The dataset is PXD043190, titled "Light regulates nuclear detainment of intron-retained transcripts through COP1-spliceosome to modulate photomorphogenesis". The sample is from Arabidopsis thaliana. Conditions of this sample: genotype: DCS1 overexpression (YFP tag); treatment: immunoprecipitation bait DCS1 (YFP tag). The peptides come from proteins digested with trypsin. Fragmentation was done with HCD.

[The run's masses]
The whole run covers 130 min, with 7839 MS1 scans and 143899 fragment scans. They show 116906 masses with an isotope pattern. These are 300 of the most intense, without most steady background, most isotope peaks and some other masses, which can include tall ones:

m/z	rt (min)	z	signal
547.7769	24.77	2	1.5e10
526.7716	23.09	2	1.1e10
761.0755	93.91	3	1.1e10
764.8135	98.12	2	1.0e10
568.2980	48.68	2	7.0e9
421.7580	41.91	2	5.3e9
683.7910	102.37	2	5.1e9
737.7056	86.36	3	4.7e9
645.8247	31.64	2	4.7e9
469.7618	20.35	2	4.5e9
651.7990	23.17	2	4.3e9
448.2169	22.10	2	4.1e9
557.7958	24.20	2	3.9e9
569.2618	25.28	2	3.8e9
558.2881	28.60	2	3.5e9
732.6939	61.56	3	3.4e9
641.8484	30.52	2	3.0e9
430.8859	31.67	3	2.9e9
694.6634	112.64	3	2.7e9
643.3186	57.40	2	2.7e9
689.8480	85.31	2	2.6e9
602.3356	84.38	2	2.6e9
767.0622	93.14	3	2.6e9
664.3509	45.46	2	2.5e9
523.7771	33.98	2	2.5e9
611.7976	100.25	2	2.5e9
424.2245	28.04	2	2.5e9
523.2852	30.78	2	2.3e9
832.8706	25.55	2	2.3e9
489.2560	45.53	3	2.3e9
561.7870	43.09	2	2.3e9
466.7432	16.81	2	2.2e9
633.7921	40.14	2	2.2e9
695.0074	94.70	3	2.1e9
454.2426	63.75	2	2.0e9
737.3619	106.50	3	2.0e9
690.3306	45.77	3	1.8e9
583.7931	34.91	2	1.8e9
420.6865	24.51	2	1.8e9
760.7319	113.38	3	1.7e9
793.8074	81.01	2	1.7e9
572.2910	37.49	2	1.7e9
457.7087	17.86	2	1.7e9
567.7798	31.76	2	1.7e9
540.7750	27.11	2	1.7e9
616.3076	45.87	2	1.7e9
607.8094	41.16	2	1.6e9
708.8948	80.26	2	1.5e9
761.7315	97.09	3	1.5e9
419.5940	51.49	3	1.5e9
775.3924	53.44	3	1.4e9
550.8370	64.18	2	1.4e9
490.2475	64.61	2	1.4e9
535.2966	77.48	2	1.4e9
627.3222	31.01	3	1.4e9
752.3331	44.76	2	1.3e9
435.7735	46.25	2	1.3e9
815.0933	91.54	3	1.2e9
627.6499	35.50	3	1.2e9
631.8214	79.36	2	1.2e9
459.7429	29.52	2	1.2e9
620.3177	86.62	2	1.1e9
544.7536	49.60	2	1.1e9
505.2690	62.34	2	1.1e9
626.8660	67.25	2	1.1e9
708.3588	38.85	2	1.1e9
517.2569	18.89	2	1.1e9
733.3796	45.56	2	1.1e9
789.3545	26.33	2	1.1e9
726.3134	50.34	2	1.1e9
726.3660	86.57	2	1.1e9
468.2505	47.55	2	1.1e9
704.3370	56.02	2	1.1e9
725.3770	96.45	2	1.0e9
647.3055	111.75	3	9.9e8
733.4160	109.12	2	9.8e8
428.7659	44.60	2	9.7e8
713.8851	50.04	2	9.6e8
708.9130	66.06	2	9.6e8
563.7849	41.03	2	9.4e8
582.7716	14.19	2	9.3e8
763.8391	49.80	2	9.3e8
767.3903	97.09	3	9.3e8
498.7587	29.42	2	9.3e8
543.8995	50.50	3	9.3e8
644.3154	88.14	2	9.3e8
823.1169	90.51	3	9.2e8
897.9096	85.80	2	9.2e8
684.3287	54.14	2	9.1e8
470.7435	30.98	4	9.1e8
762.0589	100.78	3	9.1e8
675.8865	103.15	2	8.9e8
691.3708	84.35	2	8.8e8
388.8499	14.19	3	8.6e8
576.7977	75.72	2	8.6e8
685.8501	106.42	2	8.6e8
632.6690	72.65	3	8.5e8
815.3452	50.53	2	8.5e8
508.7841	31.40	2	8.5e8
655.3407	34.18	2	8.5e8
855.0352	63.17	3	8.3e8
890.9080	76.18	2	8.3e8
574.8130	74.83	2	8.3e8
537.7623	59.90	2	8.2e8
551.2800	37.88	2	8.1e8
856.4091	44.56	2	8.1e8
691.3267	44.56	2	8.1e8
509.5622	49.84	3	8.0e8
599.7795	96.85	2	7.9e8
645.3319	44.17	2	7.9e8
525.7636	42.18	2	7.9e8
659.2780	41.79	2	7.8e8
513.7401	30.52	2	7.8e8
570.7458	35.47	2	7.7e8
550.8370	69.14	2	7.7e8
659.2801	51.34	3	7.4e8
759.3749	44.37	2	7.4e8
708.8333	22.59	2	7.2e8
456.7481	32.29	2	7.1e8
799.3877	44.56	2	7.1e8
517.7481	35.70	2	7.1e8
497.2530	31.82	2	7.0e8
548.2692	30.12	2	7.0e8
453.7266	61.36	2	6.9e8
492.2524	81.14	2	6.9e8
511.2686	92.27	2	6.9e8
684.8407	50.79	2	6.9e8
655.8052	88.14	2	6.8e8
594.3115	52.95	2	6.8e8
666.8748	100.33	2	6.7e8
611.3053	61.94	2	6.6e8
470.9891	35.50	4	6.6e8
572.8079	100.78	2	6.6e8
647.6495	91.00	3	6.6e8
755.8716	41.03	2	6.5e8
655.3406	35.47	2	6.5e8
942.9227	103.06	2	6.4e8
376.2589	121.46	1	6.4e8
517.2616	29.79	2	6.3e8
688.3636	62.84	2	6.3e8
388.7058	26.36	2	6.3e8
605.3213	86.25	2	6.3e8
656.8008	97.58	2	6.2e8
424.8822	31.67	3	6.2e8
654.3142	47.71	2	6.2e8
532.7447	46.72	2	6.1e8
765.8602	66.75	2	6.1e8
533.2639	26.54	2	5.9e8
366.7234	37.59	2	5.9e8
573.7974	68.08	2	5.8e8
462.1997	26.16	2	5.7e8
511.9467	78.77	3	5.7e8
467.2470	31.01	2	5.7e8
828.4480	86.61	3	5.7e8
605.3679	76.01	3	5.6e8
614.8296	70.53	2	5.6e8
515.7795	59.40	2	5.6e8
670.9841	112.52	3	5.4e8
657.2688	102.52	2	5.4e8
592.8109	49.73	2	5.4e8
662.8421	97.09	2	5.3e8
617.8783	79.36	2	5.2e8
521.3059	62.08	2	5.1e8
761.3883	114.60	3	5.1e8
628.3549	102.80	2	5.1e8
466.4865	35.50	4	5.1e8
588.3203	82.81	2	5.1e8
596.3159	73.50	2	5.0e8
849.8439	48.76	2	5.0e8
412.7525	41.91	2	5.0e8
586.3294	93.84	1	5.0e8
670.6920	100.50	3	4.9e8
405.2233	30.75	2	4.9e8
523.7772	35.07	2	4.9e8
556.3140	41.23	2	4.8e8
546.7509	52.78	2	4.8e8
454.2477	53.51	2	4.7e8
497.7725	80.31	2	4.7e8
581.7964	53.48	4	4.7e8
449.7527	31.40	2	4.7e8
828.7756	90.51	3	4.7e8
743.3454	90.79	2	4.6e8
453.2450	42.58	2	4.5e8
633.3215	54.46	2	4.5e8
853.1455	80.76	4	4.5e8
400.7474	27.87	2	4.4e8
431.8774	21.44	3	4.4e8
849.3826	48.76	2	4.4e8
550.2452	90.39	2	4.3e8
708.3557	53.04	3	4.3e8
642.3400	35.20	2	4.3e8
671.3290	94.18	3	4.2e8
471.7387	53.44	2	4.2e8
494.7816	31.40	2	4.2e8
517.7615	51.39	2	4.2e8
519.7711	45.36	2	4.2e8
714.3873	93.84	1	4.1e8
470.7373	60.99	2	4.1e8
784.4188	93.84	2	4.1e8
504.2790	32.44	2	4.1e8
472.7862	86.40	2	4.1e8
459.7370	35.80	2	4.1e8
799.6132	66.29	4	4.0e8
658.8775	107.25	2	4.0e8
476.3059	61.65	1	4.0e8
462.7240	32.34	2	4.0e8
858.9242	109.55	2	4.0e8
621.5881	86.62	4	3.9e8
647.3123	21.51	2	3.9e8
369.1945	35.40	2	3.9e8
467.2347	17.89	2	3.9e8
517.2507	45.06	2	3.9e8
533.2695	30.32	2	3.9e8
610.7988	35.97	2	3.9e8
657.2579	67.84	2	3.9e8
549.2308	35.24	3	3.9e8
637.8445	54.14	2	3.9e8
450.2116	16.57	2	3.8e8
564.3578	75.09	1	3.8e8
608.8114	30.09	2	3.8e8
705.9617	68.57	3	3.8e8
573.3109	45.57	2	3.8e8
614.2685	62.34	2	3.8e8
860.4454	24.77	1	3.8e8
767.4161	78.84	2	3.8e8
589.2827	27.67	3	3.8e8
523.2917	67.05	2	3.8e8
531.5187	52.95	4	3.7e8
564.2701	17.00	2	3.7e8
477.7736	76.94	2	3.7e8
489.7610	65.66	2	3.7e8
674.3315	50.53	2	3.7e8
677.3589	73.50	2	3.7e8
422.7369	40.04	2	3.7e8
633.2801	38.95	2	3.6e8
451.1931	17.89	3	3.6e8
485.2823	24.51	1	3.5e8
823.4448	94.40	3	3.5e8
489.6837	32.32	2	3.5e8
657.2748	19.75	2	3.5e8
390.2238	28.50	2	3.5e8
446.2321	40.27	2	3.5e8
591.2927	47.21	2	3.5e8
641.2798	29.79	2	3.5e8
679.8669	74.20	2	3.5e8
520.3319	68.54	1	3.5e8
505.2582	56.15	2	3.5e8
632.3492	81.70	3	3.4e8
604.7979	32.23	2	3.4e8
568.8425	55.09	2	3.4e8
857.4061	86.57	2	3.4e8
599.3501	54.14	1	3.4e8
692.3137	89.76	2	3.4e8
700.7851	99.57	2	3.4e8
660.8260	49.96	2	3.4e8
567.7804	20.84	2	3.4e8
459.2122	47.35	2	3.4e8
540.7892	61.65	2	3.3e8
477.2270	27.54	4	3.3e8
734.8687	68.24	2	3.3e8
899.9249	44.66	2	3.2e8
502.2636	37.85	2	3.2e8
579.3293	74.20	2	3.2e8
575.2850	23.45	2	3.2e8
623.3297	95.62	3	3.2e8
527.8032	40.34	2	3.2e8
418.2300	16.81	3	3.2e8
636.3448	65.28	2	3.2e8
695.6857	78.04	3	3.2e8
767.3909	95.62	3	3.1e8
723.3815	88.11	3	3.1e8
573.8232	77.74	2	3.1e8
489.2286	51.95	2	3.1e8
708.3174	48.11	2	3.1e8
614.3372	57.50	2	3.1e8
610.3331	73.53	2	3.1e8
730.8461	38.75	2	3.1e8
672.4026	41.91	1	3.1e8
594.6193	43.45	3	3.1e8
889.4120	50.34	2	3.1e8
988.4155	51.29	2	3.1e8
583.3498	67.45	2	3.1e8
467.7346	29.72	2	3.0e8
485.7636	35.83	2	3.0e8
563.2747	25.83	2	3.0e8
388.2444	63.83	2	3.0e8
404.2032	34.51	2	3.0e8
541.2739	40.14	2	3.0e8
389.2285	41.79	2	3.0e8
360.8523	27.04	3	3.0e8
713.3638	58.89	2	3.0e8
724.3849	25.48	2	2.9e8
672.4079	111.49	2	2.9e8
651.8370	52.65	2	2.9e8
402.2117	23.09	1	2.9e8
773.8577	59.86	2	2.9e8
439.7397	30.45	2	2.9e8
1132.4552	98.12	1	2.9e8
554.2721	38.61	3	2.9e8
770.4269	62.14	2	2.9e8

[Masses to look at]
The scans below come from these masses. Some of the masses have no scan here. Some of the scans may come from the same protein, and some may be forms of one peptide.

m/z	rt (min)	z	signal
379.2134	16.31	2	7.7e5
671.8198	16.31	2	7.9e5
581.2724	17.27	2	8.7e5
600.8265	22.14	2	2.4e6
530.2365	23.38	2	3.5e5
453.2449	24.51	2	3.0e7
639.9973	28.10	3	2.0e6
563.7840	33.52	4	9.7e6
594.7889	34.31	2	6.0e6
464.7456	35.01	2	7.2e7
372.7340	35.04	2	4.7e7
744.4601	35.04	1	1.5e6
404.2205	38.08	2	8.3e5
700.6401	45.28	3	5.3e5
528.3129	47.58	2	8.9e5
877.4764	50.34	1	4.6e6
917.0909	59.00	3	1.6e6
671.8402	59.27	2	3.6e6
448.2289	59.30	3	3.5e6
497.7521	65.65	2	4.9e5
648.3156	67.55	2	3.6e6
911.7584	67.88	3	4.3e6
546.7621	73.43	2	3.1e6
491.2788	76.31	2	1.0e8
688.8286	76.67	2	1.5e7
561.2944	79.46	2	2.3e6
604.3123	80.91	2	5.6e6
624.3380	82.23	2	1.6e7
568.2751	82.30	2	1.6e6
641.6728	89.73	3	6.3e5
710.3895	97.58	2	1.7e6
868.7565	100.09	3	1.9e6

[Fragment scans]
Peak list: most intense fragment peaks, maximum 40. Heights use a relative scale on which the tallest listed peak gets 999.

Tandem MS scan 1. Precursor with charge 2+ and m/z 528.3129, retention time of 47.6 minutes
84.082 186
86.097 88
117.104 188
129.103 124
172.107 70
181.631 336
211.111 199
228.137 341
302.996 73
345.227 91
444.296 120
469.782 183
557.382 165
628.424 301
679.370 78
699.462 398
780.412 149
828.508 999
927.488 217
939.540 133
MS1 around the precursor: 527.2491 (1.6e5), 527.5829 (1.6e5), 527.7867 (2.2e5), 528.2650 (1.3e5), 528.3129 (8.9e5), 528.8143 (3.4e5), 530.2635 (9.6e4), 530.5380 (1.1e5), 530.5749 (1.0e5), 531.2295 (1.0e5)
Annotation: y_3 +AVR at 345.227, y_4 +V at 444.296, y_5 +L at 557.382, y_6 +A at 628.424, y_7 +A at 699.462, y_8 +E at 828.508, b_2 +VQ at 228.137, y_9-NH3 at 939.540, y_9-H2O++ at 469.782, b_2-NH3 at 211.111, imm(L/I) at 86.097
Best match: VQEAALVAVR
Probability: 0.99
Source protein: Probable inactive ATP-dependent zinc metalloprotease FTSHI 1, chloroplastic (FTSHI1, O22993)

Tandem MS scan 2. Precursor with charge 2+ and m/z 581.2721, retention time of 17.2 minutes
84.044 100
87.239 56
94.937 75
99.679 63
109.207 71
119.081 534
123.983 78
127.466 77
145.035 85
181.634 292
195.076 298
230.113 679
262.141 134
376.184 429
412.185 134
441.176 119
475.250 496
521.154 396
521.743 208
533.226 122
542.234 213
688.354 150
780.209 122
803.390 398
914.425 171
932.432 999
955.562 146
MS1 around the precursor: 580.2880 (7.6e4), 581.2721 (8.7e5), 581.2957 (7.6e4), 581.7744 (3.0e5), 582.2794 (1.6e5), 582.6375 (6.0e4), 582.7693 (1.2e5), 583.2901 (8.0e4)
Annotation: y_2 +DK at 262.141, y_3 +N at 376.184, y_4 +V at 475.250, y_6 +NV at 688.354, y_7 +D at 803.390, y_8 +E at 932.432, b_2 +TQ at 230.113, y_8-H2O at 914.425, y_9-H2O++ at 521.743, imm(E-H2O) at 84.044
Best match: TQEDNVVNDK
Probability: 0.99
Source protein: At1g13730 (At1g13730, Q9LMX6)

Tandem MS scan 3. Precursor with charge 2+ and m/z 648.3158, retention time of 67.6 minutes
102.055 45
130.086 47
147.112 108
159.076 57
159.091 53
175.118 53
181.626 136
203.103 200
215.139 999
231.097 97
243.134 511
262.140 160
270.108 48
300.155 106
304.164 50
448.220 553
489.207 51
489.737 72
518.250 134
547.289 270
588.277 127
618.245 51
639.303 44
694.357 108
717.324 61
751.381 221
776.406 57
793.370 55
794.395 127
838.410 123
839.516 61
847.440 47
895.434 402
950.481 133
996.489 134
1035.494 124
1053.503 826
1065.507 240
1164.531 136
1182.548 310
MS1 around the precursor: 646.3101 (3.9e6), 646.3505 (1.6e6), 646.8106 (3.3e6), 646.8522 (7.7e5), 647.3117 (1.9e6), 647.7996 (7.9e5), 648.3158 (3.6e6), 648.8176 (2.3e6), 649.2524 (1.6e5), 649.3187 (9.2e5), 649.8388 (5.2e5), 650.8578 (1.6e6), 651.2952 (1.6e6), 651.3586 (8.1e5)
Annotation: y_1 +K at 147.112, y_2 +D at 262.140, y_3 +W at 448.220, y_4 +V at 547.289, y_5 +F at 694.357, y_6 +G at 751.381, y_7 +S at 838.410, y_8 +G at 895.434, y_9 +T at 996.489, y_10 +G at 1053.503, y_11 +E at 1182.548, b_2 +IE at 243.134, b_3 +G at 300.155, y_1-NH3 at 130.086, y_9-H2O++ at 489.737, y_10-H2O at 1035.494, y_10-H2O++ at 518.250, y_11-H2O at 1164.531, a_2 at 215.139, int GT at 159.076, int GFV at 304.164, imm(E) at 102.055, imm(W) at 159.091
Best match: IEGTGSGFVWDK
Probability: 0.99
Source protein: Protease Do-like 5, chloroplastic (DEGP5, Q9SEL7)

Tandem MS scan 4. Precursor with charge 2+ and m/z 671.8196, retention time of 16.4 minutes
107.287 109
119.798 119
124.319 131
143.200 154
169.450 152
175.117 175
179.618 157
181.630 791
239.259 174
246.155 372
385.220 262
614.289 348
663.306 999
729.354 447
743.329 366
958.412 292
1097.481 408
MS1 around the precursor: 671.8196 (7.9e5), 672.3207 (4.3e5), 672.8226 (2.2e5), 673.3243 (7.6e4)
Annotation: y_1 +R at 175.117, y_2 +A at 246.155, y_7 at 729.354, y_9 +ND at 958.412, b_3 +RID at 385.220, b_5 +ND at 614.289, b_6 +E at 743.329, b_10 at 1097.481, parent-NH3++ at 663.306
Best match: RIDNDEPAGEAR
Probability: 0.90
Source protein: Tetraspanin-3 (TET3, Q9M1E7)

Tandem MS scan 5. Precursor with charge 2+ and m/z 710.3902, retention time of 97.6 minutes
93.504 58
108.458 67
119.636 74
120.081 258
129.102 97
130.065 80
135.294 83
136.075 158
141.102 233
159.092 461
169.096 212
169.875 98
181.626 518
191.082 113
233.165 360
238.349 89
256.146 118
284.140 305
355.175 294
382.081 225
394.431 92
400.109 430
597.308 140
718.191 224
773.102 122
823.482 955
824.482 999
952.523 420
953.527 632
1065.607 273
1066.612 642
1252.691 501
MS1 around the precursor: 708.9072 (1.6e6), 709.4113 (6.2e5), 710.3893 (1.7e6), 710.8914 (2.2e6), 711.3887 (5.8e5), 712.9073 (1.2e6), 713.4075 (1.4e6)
Annotation: y_8 at 823.482, y_9 +E at 952.523, y_10 +L at 1065.607, b_2 +AP at 169.096, b_3 +W at 355.175, b_5 +LE at 597.308, a_2 at 141.102, imm(W) at 159.092, y_8 isotope at 824.482
Best match: APWLEPLRGPNGL
Probability: 0.80
Source protein: Photosystem II CP43 reaction center protein (psbC, P56778), if the peptide is right

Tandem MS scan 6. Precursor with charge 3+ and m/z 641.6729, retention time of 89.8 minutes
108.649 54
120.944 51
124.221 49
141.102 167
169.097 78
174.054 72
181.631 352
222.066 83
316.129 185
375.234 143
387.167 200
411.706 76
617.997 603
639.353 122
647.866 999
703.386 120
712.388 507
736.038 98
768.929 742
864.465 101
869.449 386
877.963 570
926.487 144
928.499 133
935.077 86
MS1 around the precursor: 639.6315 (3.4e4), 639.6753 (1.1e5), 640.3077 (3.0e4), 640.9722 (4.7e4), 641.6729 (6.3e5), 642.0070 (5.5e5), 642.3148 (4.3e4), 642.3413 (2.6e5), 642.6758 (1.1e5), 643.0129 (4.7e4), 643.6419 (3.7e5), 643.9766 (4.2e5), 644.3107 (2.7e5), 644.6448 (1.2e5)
Annotation: y_3 +LSR at 375.234, y_12++ at 647.866, y_13++ +E at 712.388, y_14++ +L at 768.929, y_15++ +W[Dioxidation] at 877.963, y_16++ +P at 926.487, y_16+++ at 617.997, b_2 +AP at 169.097, b_3 +W[Dioxidation] at 387.167, y_12-NH3++ at 639.353, y_13-H2O++ at 703.386, y_15-NH3++ at 869.449, a_2 at 141.102, int PW[Dioxidation] at 316.129
Best match: APW[Dioxidation]LEPLRGPNGLDLSR
Probability: 0.40
Source protein: Photosystem II CP43 reaction center protein (psbC, P56778), if the peptide is right

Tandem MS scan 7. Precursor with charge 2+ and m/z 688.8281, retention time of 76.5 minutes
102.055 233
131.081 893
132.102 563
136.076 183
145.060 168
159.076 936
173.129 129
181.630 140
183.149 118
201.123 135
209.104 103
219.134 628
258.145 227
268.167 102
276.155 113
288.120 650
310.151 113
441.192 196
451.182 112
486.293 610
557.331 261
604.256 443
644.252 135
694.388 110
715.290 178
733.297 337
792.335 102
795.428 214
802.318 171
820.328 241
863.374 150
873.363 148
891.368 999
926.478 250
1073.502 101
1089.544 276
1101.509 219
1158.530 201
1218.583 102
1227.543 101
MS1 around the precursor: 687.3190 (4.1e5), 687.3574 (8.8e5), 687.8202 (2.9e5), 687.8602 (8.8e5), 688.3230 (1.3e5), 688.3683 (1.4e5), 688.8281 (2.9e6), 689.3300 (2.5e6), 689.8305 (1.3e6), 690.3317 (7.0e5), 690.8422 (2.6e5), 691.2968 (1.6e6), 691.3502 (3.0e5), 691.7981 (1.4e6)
Annotation: y_1 +L at 132.102, y_2 +S at 219.134, y_3 +G at 276.155, y_5 +PL at 486.293, y_6 +A at 557.331, y_7 +H at 694.388, y_8 +T at 795.428, y_9 +M at 926.478, y_10 +Y at 1089.544, y_11 +E at 1218.583, b_2 +SA at 159.076, b_3 +E at 288.120, b_4 +Y at 451.182, b_7 +MTH at 820.328, b_8 +A at 891.368, b_10 +PL at 1101.509, b_11 +G at 1158.530, y_2-H2O at 201.123, y_3-H2O at 258.145, b_7-H2O at 802.318, b_8-H2O at 873.363, b_12-H2O at 1227.543, a_2 at 131.081, a_7 at 792.335, a_8 at 863.374, a_10 at 1073.502, int GS at 145.060, int HA at 209.104, int PLG at 268.167, int THA at 310.151, int MTHA at 441.192, imm(E) at 102.055, imm(Y) at 136.076
Best match: SAEYMTHAPLGSL
Probability: 0.99
Source protein: Photosystem II CP43 reaction center protein (psbC, P56778)

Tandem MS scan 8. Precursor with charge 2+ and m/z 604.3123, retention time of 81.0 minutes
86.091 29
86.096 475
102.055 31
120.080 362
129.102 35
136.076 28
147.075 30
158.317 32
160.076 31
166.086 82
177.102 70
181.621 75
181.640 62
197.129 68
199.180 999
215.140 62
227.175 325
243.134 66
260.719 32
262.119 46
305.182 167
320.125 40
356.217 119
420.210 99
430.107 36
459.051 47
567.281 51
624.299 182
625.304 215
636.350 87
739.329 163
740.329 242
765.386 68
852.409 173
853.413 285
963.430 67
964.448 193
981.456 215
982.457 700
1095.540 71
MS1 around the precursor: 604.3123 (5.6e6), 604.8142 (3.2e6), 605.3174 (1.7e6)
Annotation: y_3 +TGK at 305.182, y_4 +D at 420.210, y_5 +F at 567.281, y_6 +G at 624.299, y_7 +D at 739.329, y_8 +L at 852.409, y_9 +E at 981.456, b_2 +LI at 227.175, b_3 +E at 356.217, y_1-H2O at 129.102, y_9-H2O at 963.430, a_2 at 199.180, int IE-CO at 215.140, int IE at 243.134, int DGF at 320.125, imm(L/I) at 86.096, imm(E) at 102.055, imm(F) at 120.080
Best match: LIELDGFDTGK
Probability: 0.99
Source protein: Probable inactive ATP-dependent zinc metalloprotease FTSHI 1, chloroplastic (FTSHI1, O22993)

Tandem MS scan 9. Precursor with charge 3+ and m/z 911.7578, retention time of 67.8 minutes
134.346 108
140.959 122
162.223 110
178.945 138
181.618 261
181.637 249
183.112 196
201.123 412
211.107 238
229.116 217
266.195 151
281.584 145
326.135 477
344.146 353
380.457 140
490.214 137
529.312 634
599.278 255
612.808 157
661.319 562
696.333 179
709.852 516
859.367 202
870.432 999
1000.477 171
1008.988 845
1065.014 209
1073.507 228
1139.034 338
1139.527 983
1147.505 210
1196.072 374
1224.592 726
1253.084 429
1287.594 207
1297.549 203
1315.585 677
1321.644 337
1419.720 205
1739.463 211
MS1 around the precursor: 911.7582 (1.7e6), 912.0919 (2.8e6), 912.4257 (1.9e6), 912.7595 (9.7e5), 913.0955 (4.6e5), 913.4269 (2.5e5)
Annotation: y_5 at 529.312, y_8 +PED at 870.432, y_11 +PQE at 1224.592, y_12 +P at 1321.644, y_12++ at 661.319, y_13++ +P at 709.852, y_18++ at 1008.988, y_19++ +E at 1073.507, y_20++ +M at 1139.034, y_22++ +DI at 1253.084, b_2 +EV at 229.116, b_3 +D at 344.146, b_11 at 1315.585, y_18-NH3++ at 1000.477, b_2-H2O at 211.107, b_3-H2O at 326.135, a_2 at 201.123, a_11 at 1287.594, int PSREE at 599.278, int PSREEP at 696.333
Best match: EVDIMEPSREEPPPQEPEDVGPTR
Probability: 0.90
Source protein: non-specific serine/threonine protein kinase (AT9943_LOCUS19735, A0A7G2FA97)

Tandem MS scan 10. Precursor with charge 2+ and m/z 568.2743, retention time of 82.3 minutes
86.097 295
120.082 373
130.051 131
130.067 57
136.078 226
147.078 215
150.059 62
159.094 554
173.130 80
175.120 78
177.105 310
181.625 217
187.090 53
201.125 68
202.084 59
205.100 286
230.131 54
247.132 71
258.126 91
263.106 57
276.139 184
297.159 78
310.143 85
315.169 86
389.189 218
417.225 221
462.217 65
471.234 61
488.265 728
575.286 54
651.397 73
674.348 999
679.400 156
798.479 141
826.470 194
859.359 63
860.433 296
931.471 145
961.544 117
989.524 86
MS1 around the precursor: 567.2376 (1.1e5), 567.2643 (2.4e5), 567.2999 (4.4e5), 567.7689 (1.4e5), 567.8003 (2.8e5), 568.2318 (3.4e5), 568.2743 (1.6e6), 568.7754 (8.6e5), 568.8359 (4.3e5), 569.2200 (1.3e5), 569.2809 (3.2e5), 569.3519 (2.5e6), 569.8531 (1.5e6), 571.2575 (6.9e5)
Annotation: y_1 +R at 175.120, y_4 +GNA at 417.225, y_5 +A at 488.265, y_6 +W at 674.348, y_7 +W at 860.433, y_8 +A at 931.471, b_2 +GF at 205.100, b_3 +A at 276.139, b_4 +W at 462.217, y_5-NH3 at 471.234, b_2-H2O at 187.090, b_3-H2O at 258.126, a_2 at 177.105, imm(F) at 120.082, imm(W) at 159.094
Best match: GFAWWAGNAR
Probability: 0.99
Source protein: Photosystem II CP43 reaction center protein (psbC, P56778)

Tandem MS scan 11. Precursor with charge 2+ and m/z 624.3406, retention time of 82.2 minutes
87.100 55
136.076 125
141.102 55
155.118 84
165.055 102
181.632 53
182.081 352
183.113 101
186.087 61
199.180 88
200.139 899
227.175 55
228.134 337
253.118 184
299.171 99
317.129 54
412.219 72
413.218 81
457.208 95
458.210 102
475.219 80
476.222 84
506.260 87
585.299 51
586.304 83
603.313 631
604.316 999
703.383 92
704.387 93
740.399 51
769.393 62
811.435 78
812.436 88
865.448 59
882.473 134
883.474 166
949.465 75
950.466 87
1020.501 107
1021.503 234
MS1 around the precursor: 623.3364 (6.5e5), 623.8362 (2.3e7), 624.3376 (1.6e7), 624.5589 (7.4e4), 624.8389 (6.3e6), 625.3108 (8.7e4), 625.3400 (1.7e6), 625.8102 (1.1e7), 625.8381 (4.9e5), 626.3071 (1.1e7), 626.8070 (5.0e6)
Annotation: none made
Best match: unassigned

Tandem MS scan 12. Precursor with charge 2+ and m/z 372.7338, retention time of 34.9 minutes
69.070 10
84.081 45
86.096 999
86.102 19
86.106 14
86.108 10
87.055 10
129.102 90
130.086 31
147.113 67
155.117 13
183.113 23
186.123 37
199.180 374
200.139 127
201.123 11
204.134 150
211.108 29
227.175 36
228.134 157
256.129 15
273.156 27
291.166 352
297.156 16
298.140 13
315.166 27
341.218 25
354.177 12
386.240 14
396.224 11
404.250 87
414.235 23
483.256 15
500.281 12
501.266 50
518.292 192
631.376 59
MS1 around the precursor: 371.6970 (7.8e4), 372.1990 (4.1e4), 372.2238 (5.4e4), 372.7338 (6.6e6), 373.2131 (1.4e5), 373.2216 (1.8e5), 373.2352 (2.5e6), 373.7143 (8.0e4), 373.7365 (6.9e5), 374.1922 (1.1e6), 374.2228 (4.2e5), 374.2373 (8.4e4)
Annotation: y_1 +K at 147.113, y_2 +G at 204.134, y_3 +S at 291.166, y_4 +L at 404.250, y_5 +N at 518.292, y_6 +I at 631.376, b_2 +LI at 227.175, b_3 +N at 341.218, y_1-H2O at 129.102, y_1-NH3 at 130.086, y_2-H2O at 186.123, y_3-H2O at 273.156, y_4-H2O at 386.240, y_5-H2O at 500.281, y_5-NH3 at 501.266, a_2 at 199.180, int LS-H2O at 183.113, int IN-CO at 200.139, int LS at 201.123, int IN at 228.134, int NLS-H2O at 297.156, int NLS at 315.166, imm(K-NH3) at 84.081, imm(L/I) at 86.096, imm(N) at 87.055
Best match: LINLSGK
Probability: 0.95
Source protein: Photosystem II CP43 reaction center protein (psbC, P56778)

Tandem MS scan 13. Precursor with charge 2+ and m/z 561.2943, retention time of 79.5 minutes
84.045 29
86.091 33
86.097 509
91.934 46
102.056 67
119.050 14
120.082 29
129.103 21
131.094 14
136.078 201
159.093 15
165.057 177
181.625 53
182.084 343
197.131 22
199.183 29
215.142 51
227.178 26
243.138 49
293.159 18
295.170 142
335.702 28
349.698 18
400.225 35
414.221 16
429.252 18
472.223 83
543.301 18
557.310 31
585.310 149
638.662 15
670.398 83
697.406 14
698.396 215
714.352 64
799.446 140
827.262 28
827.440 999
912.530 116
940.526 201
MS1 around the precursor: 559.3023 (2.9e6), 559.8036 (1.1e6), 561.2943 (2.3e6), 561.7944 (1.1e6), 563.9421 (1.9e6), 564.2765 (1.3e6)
Annotation: y_1 +Y at 182.084, y_2 +L at 295.170, b_4 at 472.223, b_5 +I at 585.310, b_5++ at 293.159, b_6 +L at 698.396, b_6++ at 349.698, b_7 +E at 827.440, b_7++ at 414.221, b_8 +L at 940.526, a_5 at 557.310, a_6 at 670.398, a_7 at 799.446, a_8 at 912.530, int IL-CO at 199.183, int EI-CO at 215.142, int IL at 227.178, int EI at 243.138, imm(E-H2O) at 84.045, imm(L/I) at 86.097, imm(E) at 102.056, imm(Y) at 136.078
Best match: GREEILELY
Probability: 0.99
Source protein: ATP-dependent zinc metalloprotease FTSH 11, chloroplastic/mitochondrial (FTSH11, Q9FGM0)

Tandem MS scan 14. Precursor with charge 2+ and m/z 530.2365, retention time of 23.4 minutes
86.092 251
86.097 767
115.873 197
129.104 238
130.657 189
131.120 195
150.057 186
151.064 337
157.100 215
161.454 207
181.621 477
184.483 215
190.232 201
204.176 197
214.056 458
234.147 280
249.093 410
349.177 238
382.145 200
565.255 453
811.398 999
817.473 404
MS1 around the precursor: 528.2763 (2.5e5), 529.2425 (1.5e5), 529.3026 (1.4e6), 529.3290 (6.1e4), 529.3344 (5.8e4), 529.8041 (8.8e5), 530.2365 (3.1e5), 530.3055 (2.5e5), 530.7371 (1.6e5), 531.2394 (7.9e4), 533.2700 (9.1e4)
Annotation: y_2 +SK at 234.147, y_3 +D at 349.177, y_5 +SE at 565.255, y_7 +FV at 811.398, b_2 +TM[Oxidation] at 249.093, y_1-H2O at 129.104
Best match: TM[Oxidation]FVSEDSK
Probability: 0.99
Source protein: ATP-dependent zinc metalloprotease FTSH 11, chloroplastic/mitochondrial (FTSH11, Q9FGM0)

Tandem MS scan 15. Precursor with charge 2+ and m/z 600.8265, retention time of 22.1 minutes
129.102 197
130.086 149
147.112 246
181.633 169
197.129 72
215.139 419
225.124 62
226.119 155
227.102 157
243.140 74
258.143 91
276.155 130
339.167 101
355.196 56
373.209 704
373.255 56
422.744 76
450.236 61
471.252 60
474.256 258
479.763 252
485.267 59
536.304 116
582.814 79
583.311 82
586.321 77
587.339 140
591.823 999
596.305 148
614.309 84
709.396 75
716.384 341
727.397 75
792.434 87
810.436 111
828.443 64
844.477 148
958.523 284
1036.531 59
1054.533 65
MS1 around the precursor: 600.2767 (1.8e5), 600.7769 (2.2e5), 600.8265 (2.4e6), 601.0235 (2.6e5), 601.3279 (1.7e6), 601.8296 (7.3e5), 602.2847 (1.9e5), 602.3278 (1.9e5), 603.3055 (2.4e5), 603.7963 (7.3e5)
Annotation: y_1 +K at 147.112, y_2 +E at 276.155, y_3 +P at 373.209, y_4 +T at 474.256, y_5 +I at 587.339, y_6 +E at 716.384, y_7 +K at 844.477, y_7++ at 422.744, y_8 +N at 958.523, y_8++ at 479.763, y_9++ +L at 536.304, b_4 at 485.267, b_5 +E at 614.309, b_6 +I at 727.397, b_7 +T at 828.443, b_9 +PE at 1054.533, y_1-H2O at 129.102, y_1-NH3 at 130.086, y_2-H2O at 258.143, y_3-H2O at 355.196, y_8-NH3++ at 471.252, b_2-H2O at 225.124, b_3-H2O at 339.167, b_5-H2O at 596.305, b_6-H2O at 709.396, b_7-H2O at 810.436, b_9-H2O at 1036.531, a_2 at 215.139, a_5 at 586.321, parent-H2O++ at 591.823, int PE at 227.102
Best match: ELNKEITPEK
Probability: 0.99
Source protein: ATP-dependent zinc metalloprotease FTSH 11, chloroplastic/mitochondrial (FTSH11, Q9FGM0)

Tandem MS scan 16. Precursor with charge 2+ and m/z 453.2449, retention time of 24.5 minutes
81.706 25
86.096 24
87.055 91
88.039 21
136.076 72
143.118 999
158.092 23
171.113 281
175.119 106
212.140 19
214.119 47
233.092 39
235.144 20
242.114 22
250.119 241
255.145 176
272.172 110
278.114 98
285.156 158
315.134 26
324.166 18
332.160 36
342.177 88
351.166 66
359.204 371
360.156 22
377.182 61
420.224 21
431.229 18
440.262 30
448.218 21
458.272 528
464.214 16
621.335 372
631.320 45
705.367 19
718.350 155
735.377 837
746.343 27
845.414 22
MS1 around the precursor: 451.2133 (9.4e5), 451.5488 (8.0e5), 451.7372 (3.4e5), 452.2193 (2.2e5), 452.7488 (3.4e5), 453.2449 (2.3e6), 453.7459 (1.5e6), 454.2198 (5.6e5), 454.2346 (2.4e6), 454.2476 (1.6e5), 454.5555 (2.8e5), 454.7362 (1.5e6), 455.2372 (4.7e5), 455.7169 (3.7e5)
Annotation: y_1 +R at 175.119, y_2 +P at 272.172, y_3 +S at 359.204, y_4 +V at 458.272, y_5 +Y at 621.335, y_6 +N at 735.377, b_2 +AV at 171.113, b_3 +N at 285.156, b_4 +Y at 448.218, y_1-NH3 at 158.092, y_2-NH3 at 255.145, y_3-NH3 at 342.177, y_4-H2O at 440.262, y_6-NH3 at 718.350, a_2 at 143.118, a_4 at 420.224, int VN at 214.119, int NY-CO at 250.119, int NY at 278.114, int VNY at 377.182, int NYVS at 464.214, imm(N) at 87.055, imm(Y) at 136.076
Best match: AVNYVSPR
Probability: 0.99
Source protein: Photosystem II CP43 reaction center protein (psbC, P56778)

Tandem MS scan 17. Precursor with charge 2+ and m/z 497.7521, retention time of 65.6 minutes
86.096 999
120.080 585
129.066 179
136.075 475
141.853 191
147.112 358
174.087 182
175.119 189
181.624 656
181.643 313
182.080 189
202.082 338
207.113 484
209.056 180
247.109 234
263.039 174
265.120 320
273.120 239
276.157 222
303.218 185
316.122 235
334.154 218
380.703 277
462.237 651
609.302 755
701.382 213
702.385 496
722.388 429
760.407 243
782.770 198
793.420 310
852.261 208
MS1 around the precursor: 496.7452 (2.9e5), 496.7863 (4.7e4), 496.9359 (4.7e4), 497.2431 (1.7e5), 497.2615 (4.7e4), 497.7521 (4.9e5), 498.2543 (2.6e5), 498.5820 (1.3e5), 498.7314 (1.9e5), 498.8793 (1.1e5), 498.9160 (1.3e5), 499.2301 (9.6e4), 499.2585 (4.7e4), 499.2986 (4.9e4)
Annotation: y_1 +K at 147.112, y_2 +E at 276.157, y_3 +W at 462.237, y_4 +F at 609.302, y_5 +L at 722.388, y_6 +A at 793.420, b_2 +NS at 202.082, b_3 +A at 273.120, a_2 at 174.087, int FW at 334.154, imm(L/I) at 86.096, imm(F) at 120.080
Best match: NSALFWEK
Probability: 0.99
Source protein: High mobility group B protein 10 (HMGB10, Q9LTT3)

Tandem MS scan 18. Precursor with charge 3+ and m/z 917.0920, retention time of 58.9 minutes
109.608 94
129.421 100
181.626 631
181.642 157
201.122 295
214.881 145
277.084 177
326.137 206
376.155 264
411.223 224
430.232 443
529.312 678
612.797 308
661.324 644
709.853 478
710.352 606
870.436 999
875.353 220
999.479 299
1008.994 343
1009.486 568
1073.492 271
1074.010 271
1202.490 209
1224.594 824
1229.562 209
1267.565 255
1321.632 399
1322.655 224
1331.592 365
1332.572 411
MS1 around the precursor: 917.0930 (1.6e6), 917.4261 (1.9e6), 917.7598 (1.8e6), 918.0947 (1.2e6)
Compared with scan 9, this peptide measures about 16.00 Da heavier. Recurring here: scan 9's y_5, y_8, y_11, y_12, y_12++, y_13++ and y_18++. Shifted by that mass: scan 9's b_11 to 1331.592.
Annotation: y_5 at 529.312, y_8 +PED at 870.436, y_9 +E at 999.479, y_11 +PQ at 1224.594, y_11++ at 612.797, y_12 +P at 1321.632, y_12++ at 661.324, y_13++ +P at 709.853, y_18++ at 1008.994, b_9 at 1073.492, b_11 +EE at 1331.592, b_3-H2O at 326.137, a_2 at 201.122, int M[Oxidation]E at 277.084, int DIM[Oxidation] at 376.155, y_13++ isotope at 710.352
Best match: EVDIM[Oxidation]EPSREEPPPQEPEDVGPTR
Probability: 0.90
Source protein: non-specific serine/threonine protein kinase (AT9943_LOCUS19735, A0A7G2FA97)

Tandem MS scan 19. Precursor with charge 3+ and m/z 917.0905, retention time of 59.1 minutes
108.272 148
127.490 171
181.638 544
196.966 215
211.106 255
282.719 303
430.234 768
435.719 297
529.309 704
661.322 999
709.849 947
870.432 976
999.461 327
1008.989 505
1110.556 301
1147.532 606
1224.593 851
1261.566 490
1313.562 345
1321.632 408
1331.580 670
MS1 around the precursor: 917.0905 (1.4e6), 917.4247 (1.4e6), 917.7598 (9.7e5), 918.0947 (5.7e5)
Same precursor as scan 18 and at about the same time. Recurring here: that scan's b_11, y_5, y_8, y_11, y_12, y_12++, y_13++ and y_18++.
Annotation: y_5 at 529.309, y_8 +PED at 870.432, y_8++ at 435.719, y_11 +PQE at 1224.593, y_12 +P at 1321.632, y_12++ at 661.322, y_13++ +P at 709.849, y_18++ at 1008.989, b_11 at 1331.580, b_2-H2O at 211.106, b_11-H2O at 1313.562
Best match: EVDIM[Oxidation]EPSREEPPPQEPEDVGPTR
Probability: 0.90
Source protein: non-specific serine/threonine protein kinase (AT9943_LOCUS19735, A0A7G2FA97)

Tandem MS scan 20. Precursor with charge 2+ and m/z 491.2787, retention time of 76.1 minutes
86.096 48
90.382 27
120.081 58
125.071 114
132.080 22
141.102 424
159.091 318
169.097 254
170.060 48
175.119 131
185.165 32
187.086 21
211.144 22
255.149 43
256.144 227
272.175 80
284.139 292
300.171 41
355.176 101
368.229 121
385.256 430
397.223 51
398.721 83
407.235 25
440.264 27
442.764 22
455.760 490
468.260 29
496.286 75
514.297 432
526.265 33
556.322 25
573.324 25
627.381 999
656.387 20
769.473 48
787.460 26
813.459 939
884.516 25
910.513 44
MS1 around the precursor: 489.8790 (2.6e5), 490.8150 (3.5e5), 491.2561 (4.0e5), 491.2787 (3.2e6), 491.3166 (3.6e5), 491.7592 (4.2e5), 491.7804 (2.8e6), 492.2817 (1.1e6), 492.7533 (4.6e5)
Annotation: y_1 +R at 175.119, y_3 +PL at 385.256, y_4 +E at 514.297, y_5 +L at 627.381, y_6 +W at 813.459, y_6++ at 407.235, y_7 +P at 910.513, y_7++ at 455.760, b_2 +AP at 169.097, b_3 +W at 355.176, b_4 +L at 468.260, y_3-NH3 at 368.229, y_4-H2O at 496.286, y_6-NH3++ at 398.721, a_2 at 141.102, a_4 at 440.264, int PL at 211.144, int PW-CO at 256.144, int WL-CO at 272.175, int PW at 284.139, int WL at 300.171, int PWL at 397.223, int PWLE at 526.265, imm(L/I) at 86.096, imm(W) at 159.091
Best match: APWLEPLR
Probability: 0.99
Source protein: Photosystem II CP43 reaction center protein (psbC, P56778)

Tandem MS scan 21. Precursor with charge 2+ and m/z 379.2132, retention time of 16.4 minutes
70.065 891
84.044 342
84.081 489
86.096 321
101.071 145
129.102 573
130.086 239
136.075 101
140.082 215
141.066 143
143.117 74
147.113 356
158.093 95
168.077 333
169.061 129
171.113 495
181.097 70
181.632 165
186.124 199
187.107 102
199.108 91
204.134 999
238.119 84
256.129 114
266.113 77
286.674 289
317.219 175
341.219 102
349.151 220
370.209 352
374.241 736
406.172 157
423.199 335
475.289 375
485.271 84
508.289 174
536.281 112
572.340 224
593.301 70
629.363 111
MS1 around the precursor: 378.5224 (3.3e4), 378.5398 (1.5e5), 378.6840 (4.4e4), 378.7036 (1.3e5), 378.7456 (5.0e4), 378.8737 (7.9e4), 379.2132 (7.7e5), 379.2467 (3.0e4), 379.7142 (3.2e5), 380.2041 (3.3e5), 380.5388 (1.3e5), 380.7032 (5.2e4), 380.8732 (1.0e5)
Annotation: y_1 +K at 147.113, y_2 +G at 204.134, y_3 +L at 317.219, y_4 +G at 374.241, y_5 +T at 475.289, y_6 +P at 572.340, y_6++ at 286.674, y_7 +G at 629.363, y_1-H2O at 129.102, y_1-NH3 at 130.086, y_2-H2O at 186.124, y_2-NH3 at 187.107, b_2-H2O at 168.077, b_2-NH3 at 169.061, b_3-NH3 at 266.113, b_5-H2O at 423.199, b_6-H2O at 536.281, b_7-H2O at 593.301, a_1 at 101.071, a_2 at 158.093, parent-H2O++ at 370.209, int GL-CO at 143.117, int GL at 171.113, int PT-H2O at 181.097, int PT at 199.108, int GPT-H2O at 238.119, int GPT at 256.129, imm(P) at 70.065, imm(Q-NH3) at 84.044, imm(K-NH3) at 84.081, imm(L/I) at 86.096
Best match: QGPTGLGK
Probability: 0.99
Source protein: Photosystem II CP43 reaction center protein (psbC, P56778)

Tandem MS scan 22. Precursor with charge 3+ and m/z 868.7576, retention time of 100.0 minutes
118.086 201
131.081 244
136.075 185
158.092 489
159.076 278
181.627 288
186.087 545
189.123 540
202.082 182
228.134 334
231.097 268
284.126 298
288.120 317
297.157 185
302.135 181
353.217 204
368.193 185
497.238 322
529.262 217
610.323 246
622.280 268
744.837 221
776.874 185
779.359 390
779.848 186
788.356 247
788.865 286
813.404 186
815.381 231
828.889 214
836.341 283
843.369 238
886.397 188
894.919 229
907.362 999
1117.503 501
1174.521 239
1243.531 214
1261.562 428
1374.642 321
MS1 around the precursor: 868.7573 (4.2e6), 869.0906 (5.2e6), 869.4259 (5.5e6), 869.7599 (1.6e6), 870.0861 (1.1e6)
Annotation: y_1 +V at 118.086, y_2 +A at 189.123, b_2 +SA at 159.076, b_3 +E at 288.120, b_8 at 907.362, b_10 +PL at 1117.503, b_11 +G at 1174.521, b_12 +S at 1261.562, b_13 +L at 1374.642, b_14++ +N at 744.837, b_15++ +S at 788.356, b_18++ +VGG at 894.919, b_8-CH4SO at 843.369, b_12-H2O at 1243.531, b_12-H2O++ at 622.280, b_15-H2O++ at 779.359, b_15-NH3++ at 779.848, b_16-H2O++ at 828.889, b_18-NH3++ at 886.397, a_2 at 131.081, int NA-CO at 158.092, int NA at 186.087, int NS at 202.082, int LN at 228.134, int TE at 231.097, int ATE-H2O at 284.126, int ATE at 302.135, imm(Y) at 136.075, b_15++ isotope at 788.865
Best match: SAEYM[Oxidation]THAPLGSLNSVGGVATEINAV
Probability: 0.85
Source protein: Photosystem II CP43 reaction center protein (psbC, P56778)

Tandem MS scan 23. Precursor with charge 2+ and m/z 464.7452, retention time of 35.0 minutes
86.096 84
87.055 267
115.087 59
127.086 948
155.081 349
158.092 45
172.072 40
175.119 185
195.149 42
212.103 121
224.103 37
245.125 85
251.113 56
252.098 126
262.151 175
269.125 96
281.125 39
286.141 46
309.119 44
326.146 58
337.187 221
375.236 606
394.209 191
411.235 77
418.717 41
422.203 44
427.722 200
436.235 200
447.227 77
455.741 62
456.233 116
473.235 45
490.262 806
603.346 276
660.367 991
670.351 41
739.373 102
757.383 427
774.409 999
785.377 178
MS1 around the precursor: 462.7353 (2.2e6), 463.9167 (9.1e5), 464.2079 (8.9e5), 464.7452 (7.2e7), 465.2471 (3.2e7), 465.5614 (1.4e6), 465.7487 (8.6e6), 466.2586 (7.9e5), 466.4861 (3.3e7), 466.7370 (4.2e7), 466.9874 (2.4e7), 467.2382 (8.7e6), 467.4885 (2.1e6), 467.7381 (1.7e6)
Annotation: y_1 +R at 175.119, y_2 +S at 262.151, y_3 +L at 375.236, y_4 +D at 490.262, y_5 +L at 603.346, y_6 +G at 660.367, y_7 +N at 774.409, y_8++ +P at 436.235, b_2 +GP at 155.081, b_3 +N at 269.125, b_4 +G at 326.146, y_1-NH3 at 158.092, y_2-NH3 at 245.125, y_4-NH3 at 473.235, y_7-NH3 at 757.383, y_8-NH3++ at 427.722, b_3-H2O at 251.113, b_3-NH3 at 252.098, b_4-NH3 at 309.119, b_5-NH3 at 422.203, a_2 at 127.086, parent-H2O++ at 455.741, parent-NH3++ at 456.233, int NG at 172.072, int PN at 212.103, int GLD at 286.141, imm(L/I) at 86.096, imm(N) at 87.055
Best match: GPNGLDLSR
Probability: 0.99
Source protein: Photosystem II CP43 reaction center protein (psbC, P56778)

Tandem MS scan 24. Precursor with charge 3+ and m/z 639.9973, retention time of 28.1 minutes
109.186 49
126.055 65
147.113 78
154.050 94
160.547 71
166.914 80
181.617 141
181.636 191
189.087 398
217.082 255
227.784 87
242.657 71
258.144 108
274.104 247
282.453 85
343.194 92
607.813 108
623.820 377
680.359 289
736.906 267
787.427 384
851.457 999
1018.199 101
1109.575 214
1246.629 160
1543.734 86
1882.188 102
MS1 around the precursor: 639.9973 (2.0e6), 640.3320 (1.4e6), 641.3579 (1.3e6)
Annotation: y_1 +K at 147.113, y_10 at 1109.575, y_11 +H at 1246.629, y_11++ at 623.820, y_12++ +L at 680.359, y_13++ +I at 736.906, y_14++ +T at 787.427, y_16++ +GA at 851.457, b_2 +SE at 217.082, b_3 +G at 274.104, y_2-H2O at 258.144, a_2 at 189.087
Best match: SEGATILHGGSRPEHLEK
Probability: 0.90
Source protein: Aminoaldehyde dehydrogenase ALDH10A8, chloroplastic (ALDH10A8, Q9S795)

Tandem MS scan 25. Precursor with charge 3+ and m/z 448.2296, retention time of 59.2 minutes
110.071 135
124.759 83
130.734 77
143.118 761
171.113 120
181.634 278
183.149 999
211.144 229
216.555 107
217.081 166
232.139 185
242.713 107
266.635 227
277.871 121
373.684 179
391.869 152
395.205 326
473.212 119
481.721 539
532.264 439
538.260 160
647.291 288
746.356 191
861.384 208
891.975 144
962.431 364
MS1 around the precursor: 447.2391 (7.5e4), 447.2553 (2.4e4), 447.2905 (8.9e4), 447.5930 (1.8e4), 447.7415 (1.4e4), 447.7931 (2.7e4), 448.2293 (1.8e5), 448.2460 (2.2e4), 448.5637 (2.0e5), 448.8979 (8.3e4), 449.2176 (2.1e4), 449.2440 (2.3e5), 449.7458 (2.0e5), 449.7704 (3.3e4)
Annotation: y_2 +GR at 232.139, y_3 +Y at 395.205, y_4 +H at 532.264, y_4++ at 266.635, y_5 +D at 647.291, y_6 +V at 746.356, y_6++ at 373.684, y_7 +D at 861.384, y_8 +T at 962.431, y_8++ at 481.721, y_9++ +I at 538.260, b_2 +GL at 171.113, y_8-NH3++ at 473.212, a_2 at 143.118, int LP-CO at 183.149, int LP at 211.144, int TD at 217.081, imm(H) at 110.071
Best match: GLPITDVDHYGR
Probability: 0.99
Source protein: non-specific serine/threonine protein kinase (AT9943_LOCUS19735, A0A7G2FA97)

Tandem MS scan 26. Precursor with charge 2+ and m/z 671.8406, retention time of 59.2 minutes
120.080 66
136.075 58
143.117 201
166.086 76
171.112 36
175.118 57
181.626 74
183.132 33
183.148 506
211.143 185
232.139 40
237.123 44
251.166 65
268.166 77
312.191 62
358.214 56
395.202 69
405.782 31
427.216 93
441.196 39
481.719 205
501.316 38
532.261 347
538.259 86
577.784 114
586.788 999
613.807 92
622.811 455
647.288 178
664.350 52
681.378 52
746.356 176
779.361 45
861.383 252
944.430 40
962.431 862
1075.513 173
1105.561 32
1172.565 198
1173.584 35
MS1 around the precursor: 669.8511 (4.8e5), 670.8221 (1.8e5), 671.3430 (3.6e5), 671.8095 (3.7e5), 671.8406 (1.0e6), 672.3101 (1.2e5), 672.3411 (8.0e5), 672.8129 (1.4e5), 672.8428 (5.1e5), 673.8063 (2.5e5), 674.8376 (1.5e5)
The same neutral mass as scan 25, in a different charge state and at about the same time. Recurring here: that scan's y_3, y_4, y_5, y_6, y_7, y_8, y_8++ and y_9++.
Annotation: y_1 +R at 175.118, y_2 +G at 232.139, y_3 +Y at 395.202, y_4 +H at 532.261, y_5 +D at 647.288, y_6 +V at 746.356, y_7 +D at 861.383, y_8 +T at 962.431, y_8++ at 481.719, y_9 +I at 1075.513, y_9++ at 538.259, y_10 +P at 1172.565, y_10++ at 586.788, b_2 +GL at 171.112, b_3 +P at 268.166, y_10-H2O++ at 577.784, a_2 at 143.117, int LP-CO at 183.148, int LP at 211.143, int PIT at 312.191, int PITD at 427.216, imm(Y) at 136.075
Best match: GLPITDVDHYGR
Probability: 0.99
Source protein: non-specific serine/threonine protein kinase (AT9943_LOCUS19735, A0A7G2FA97)

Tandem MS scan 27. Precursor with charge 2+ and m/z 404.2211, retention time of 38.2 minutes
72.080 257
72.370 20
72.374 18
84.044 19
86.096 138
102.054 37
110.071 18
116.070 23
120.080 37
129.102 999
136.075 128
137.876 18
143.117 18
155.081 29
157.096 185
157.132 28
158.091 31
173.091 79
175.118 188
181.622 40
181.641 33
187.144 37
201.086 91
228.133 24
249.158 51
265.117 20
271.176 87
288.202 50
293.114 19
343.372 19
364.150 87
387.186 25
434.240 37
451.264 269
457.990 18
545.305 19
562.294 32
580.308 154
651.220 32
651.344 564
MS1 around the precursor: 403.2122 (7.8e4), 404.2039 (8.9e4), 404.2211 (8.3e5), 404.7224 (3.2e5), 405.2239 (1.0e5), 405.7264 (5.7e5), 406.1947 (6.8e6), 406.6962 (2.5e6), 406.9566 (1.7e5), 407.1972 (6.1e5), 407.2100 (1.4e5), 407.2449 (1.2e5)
Annotation: y_1 +R at 175.118, y_2 +I at 288.202, y_3 +Y at 451.264, y_4 +E at 580.308, y_5 +A at 651.344, b_2 +GV at 157.096, b_3 +A at 228.133, y_1-NH3 at 158.091, y_2-NH3 at 271.176, y_3-NH3 at 434.240, y_4-H2O at 562.294, a_2 at 129.102, int AE-CO at 173.091, int AE at 201.086, int EY-CO at 265.117, int EY at 293.114, int AEY at 364.150, imm(V) at 72.080, imm(E-H2O) at 84.044, imm(L/I) at 86.096, imm(E) at 102.054, imm(Y) at 136.075
Best match: GVAEYIR
Probability: 0.98
Source protein: ATP-dependent zinc metalloprotease FTSH 11, chloroplastic/mitochondrial (FTSH11, Q9FGM0)

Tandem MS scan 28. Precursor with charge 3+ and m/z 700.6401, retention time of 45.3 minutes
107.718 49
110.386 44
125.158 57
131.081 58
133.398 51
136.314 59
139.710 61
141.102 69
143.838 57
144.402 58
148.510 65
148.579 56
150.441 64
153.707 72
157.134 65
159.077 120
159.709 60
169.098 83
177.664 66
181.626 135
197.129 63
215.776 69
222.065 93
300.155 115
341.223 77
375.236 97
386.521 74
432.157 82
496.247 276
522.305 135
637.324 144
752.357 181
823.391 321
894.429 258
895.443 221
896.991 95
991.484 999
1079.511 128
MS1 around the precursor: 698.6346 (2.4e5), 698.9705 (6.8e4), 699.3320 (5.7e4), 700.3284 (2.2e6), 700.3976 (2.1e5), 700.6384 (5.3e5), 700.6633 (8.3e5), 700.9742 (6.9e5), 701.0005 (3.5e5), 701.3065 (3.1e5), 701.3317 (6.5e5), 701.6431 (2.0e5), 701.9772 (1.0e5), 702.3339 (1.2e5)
Annotation: y_3 +VTR at 375.236, y_4 +F at 522.305, y_5 +D at 637.324, y_6 +D at 752.357, y_7 +A at 823.391, y_8 +A at 894.429, y_9 +P at 991.484, y_9++ at 496.247, b_2 +TG at 159.077, a_2 at 131.081, int PA-CO at 141.102, int PA at 169.098
Best match: TGSSSSGETNNSPAADDFVTR
Probability: 0.90
Source protein: Probable inactive ATP-dependent zinc metalloprotease FTSHI 1, chloroplastic (FTSHI1, O22993)

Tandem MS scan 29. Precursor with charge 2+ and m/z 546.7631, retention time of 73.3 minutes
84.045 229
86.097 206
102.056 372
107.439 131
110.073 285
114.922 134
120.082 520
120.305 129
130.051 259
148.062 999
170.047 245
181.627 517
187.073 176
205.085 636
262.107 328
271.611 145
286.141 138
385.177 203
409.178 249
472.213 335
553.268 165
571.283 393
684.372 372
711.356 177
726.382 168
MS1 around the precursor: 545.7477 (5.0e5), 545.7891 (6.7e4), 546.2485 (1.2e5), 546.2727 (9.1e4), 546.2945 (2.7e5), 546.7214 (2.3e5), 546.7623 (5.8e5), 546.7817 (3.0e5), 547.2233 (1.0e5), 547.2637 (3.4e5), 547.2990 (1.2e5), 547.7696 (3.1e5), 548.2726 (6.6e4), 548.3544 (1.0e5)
Annotation: y_1 +E at 148.062, y_2 +G at 205.085, y_3 +G at 262.107, y_4 +F at 409.178, b_3 +SPT at 286.141, b_5 +GE at 472.213, b_6 +V at 571.283, b_7 +I at 684.372, y_1-H2O at 130.051, y_2-H2O at 187.073, b_6-H2O at 553.268, int PTGE at 385.177, imm(E-H2O) at 84.045, imm(L/I) at 86.097, imm(E) at 102.056, imm(F) at 120.082
Best match: SPTGEVIFGGE
Probability: 0.99
Source protein: Photosystem II CP43 reaction center protein (psbC, P56778)

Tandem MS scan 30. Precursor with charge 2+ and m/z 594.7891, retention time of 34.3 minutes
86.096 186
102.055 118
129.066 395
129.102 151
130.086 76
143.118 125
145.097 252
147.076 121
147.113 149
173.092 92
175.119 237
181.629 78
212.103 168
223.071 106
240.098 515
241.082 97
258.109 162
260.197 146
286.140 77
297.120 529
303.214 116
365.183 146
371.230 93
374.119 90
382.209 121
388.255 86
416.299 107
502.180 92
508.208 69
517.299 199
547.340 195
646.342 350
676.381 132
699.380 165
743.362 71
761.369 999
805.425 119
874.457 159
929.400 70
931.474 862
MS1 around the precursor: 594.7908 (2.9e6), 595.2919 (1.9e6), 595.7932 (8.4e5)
Annotation: y_1 +K at 147.113, y_2 +L at 260.197, y_3 +Q at 388.255, y_4 +E at 517.299, y_5 +E at 646.342, y_6 +D at 761.369, y_7 +L at 874.457, y_8 +G at 931.474, b_2 +EQ at 258.109, y_1-H2O at 129.102, y_1-NH3 at 130.086, y_3-NH3 at 371.230, y_6-H2O at 743.362, b_2-H2O at 240.098, b_2-NH3 at 241.082, b_3-H2O at 297.120, a_1 at 102.055, int GLD at 286.140, int DEE at 374.119, int DEEQ at 502.180, imm(L/I) at 86.096
Best match: EQGLDEEQLK
Probability: 0.99
Source protein: non-specific serine/threonine protein kinase (AT9943_LOCUS19735, A0A7G2FA97)

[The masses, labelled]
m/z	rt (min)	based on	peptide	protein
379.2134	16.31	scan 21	QGPTGLGK	psbC
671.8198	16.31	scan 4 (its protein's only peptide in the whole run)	RIDNDEPAGEAR	TET3 (rests on one peptide)
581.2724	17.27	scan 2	TQEDNVVNDK	At1g13730 (Q9LMX6)
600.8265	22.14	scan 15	ELNKEITPEK	FTSH11
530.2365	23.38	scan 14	TM[Oxidation]FVSEDSK	FTSH11
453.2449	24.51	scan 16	AVNYVSPR	psbC
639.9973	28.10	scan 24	SEGATILHGGSRPEHLEK	ALDH10A8
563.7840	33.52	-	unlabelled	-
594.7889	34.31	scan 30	EQGLDEEQLK	non-specific serine/threonine protein kinase (A0A7G2FA97)
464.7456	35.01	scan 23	GPNGLDLSR	psbC
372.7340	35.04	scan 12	LINLSGK	psbC
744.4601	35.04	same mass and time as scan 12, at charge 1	LINLSGK	psbC
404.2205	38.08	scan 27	GVAEYIR	FTSH11
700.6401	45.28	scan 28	TGSSSSGETNNSPAADDFVTR	FTSHI1
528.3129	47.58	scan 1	VQEAALVAVR	FTSHI1
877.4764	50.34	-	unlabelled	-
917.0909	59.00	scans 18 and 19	EVDIM[Oxidation]EPSREEPPPQEPEDVGPTR	non-specific serine/threonine protein kinase (A0A7G2FA97)
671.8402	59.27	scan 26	GLPITDVDHYGR	non-specific serine/threonine protein kinase (A0A7G2FA97)
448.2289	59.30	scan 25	GLPITDVDHYGR	non-specific serine/threonine protein kinase (A0A7G2FA97)
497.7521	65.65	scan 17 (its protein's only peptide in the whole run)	NSALFWEK	HMGB10 (rests on one peptide)
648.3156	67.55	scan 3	IEGTGSGFVWDK	DEGP5
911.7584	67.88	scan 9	EVDIMEPSREEPPPQEPEDVGPTR	non-specific serine/threonine protein kinase (A0A7G2FA97)
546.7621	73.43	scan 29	SPTGEVIFGGE	psbC
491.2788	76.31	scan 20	APWLEPLR	psbC
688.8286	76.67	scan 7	SAEYMTHAPLGSL	psbC
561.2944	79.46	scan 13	GREEILELY	FTSH11
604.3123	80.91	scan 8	LIELDGFDTGK	FTSHI1
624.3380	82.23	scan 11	unlabelled	-
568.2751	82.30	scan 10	GFAWWAGNAR	psbC
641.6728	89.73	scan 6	APW[Dioxidation]LEPLRGPNGLDLSR (only a guess)	psbC, if the peptide is right
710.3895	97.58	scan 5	APWLEPLRGPNGL (uncertain)	psbC, if the peptide is right
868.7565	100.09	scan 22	SAEYM[Oxidation]THAPLGSLNSVGGVATEINAV	psbC

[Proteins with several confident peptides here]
- Scans 1, 8 and 28: 3 peptides of Probable inactive ATP-dependent zinc metalloprotease FTSHI 1, chloroplastic (FTSHI1, O22993). These scans cover residues 58-78, 565-575 and 651-660 of its 946 residues.
- Scans 7, 10, 12, 16, 20, 21, 22, 23 and 29: 9 peptides of Photosystem II CP43 reaction center protein (psbC, P56778). These scans cover residues 32-48, 332-339, 344-354, 363-379 and 392-423 of its 473 residues. Scans 5 and 6 may belong here too.
- Scans 9, 18, 19, 25, 26 and 30: 3 peptides of non-specific serine/threonine protein kinase (AT9943_LOCUS19735, A0A7G2FA97). These scans cover residues 524-535, 560-569 and 609-632 of its 654 residues.
- Scans 13, 14, 15 and 27: 4 peptides of ATP-dependent zinc metalloprotease FTSH 11, chloroplastic/mitochondrial (FTSH11, Q9FGM0). These scans cover residues 223-229, 347-356, 532-540 and 606-614 of its 806 residues.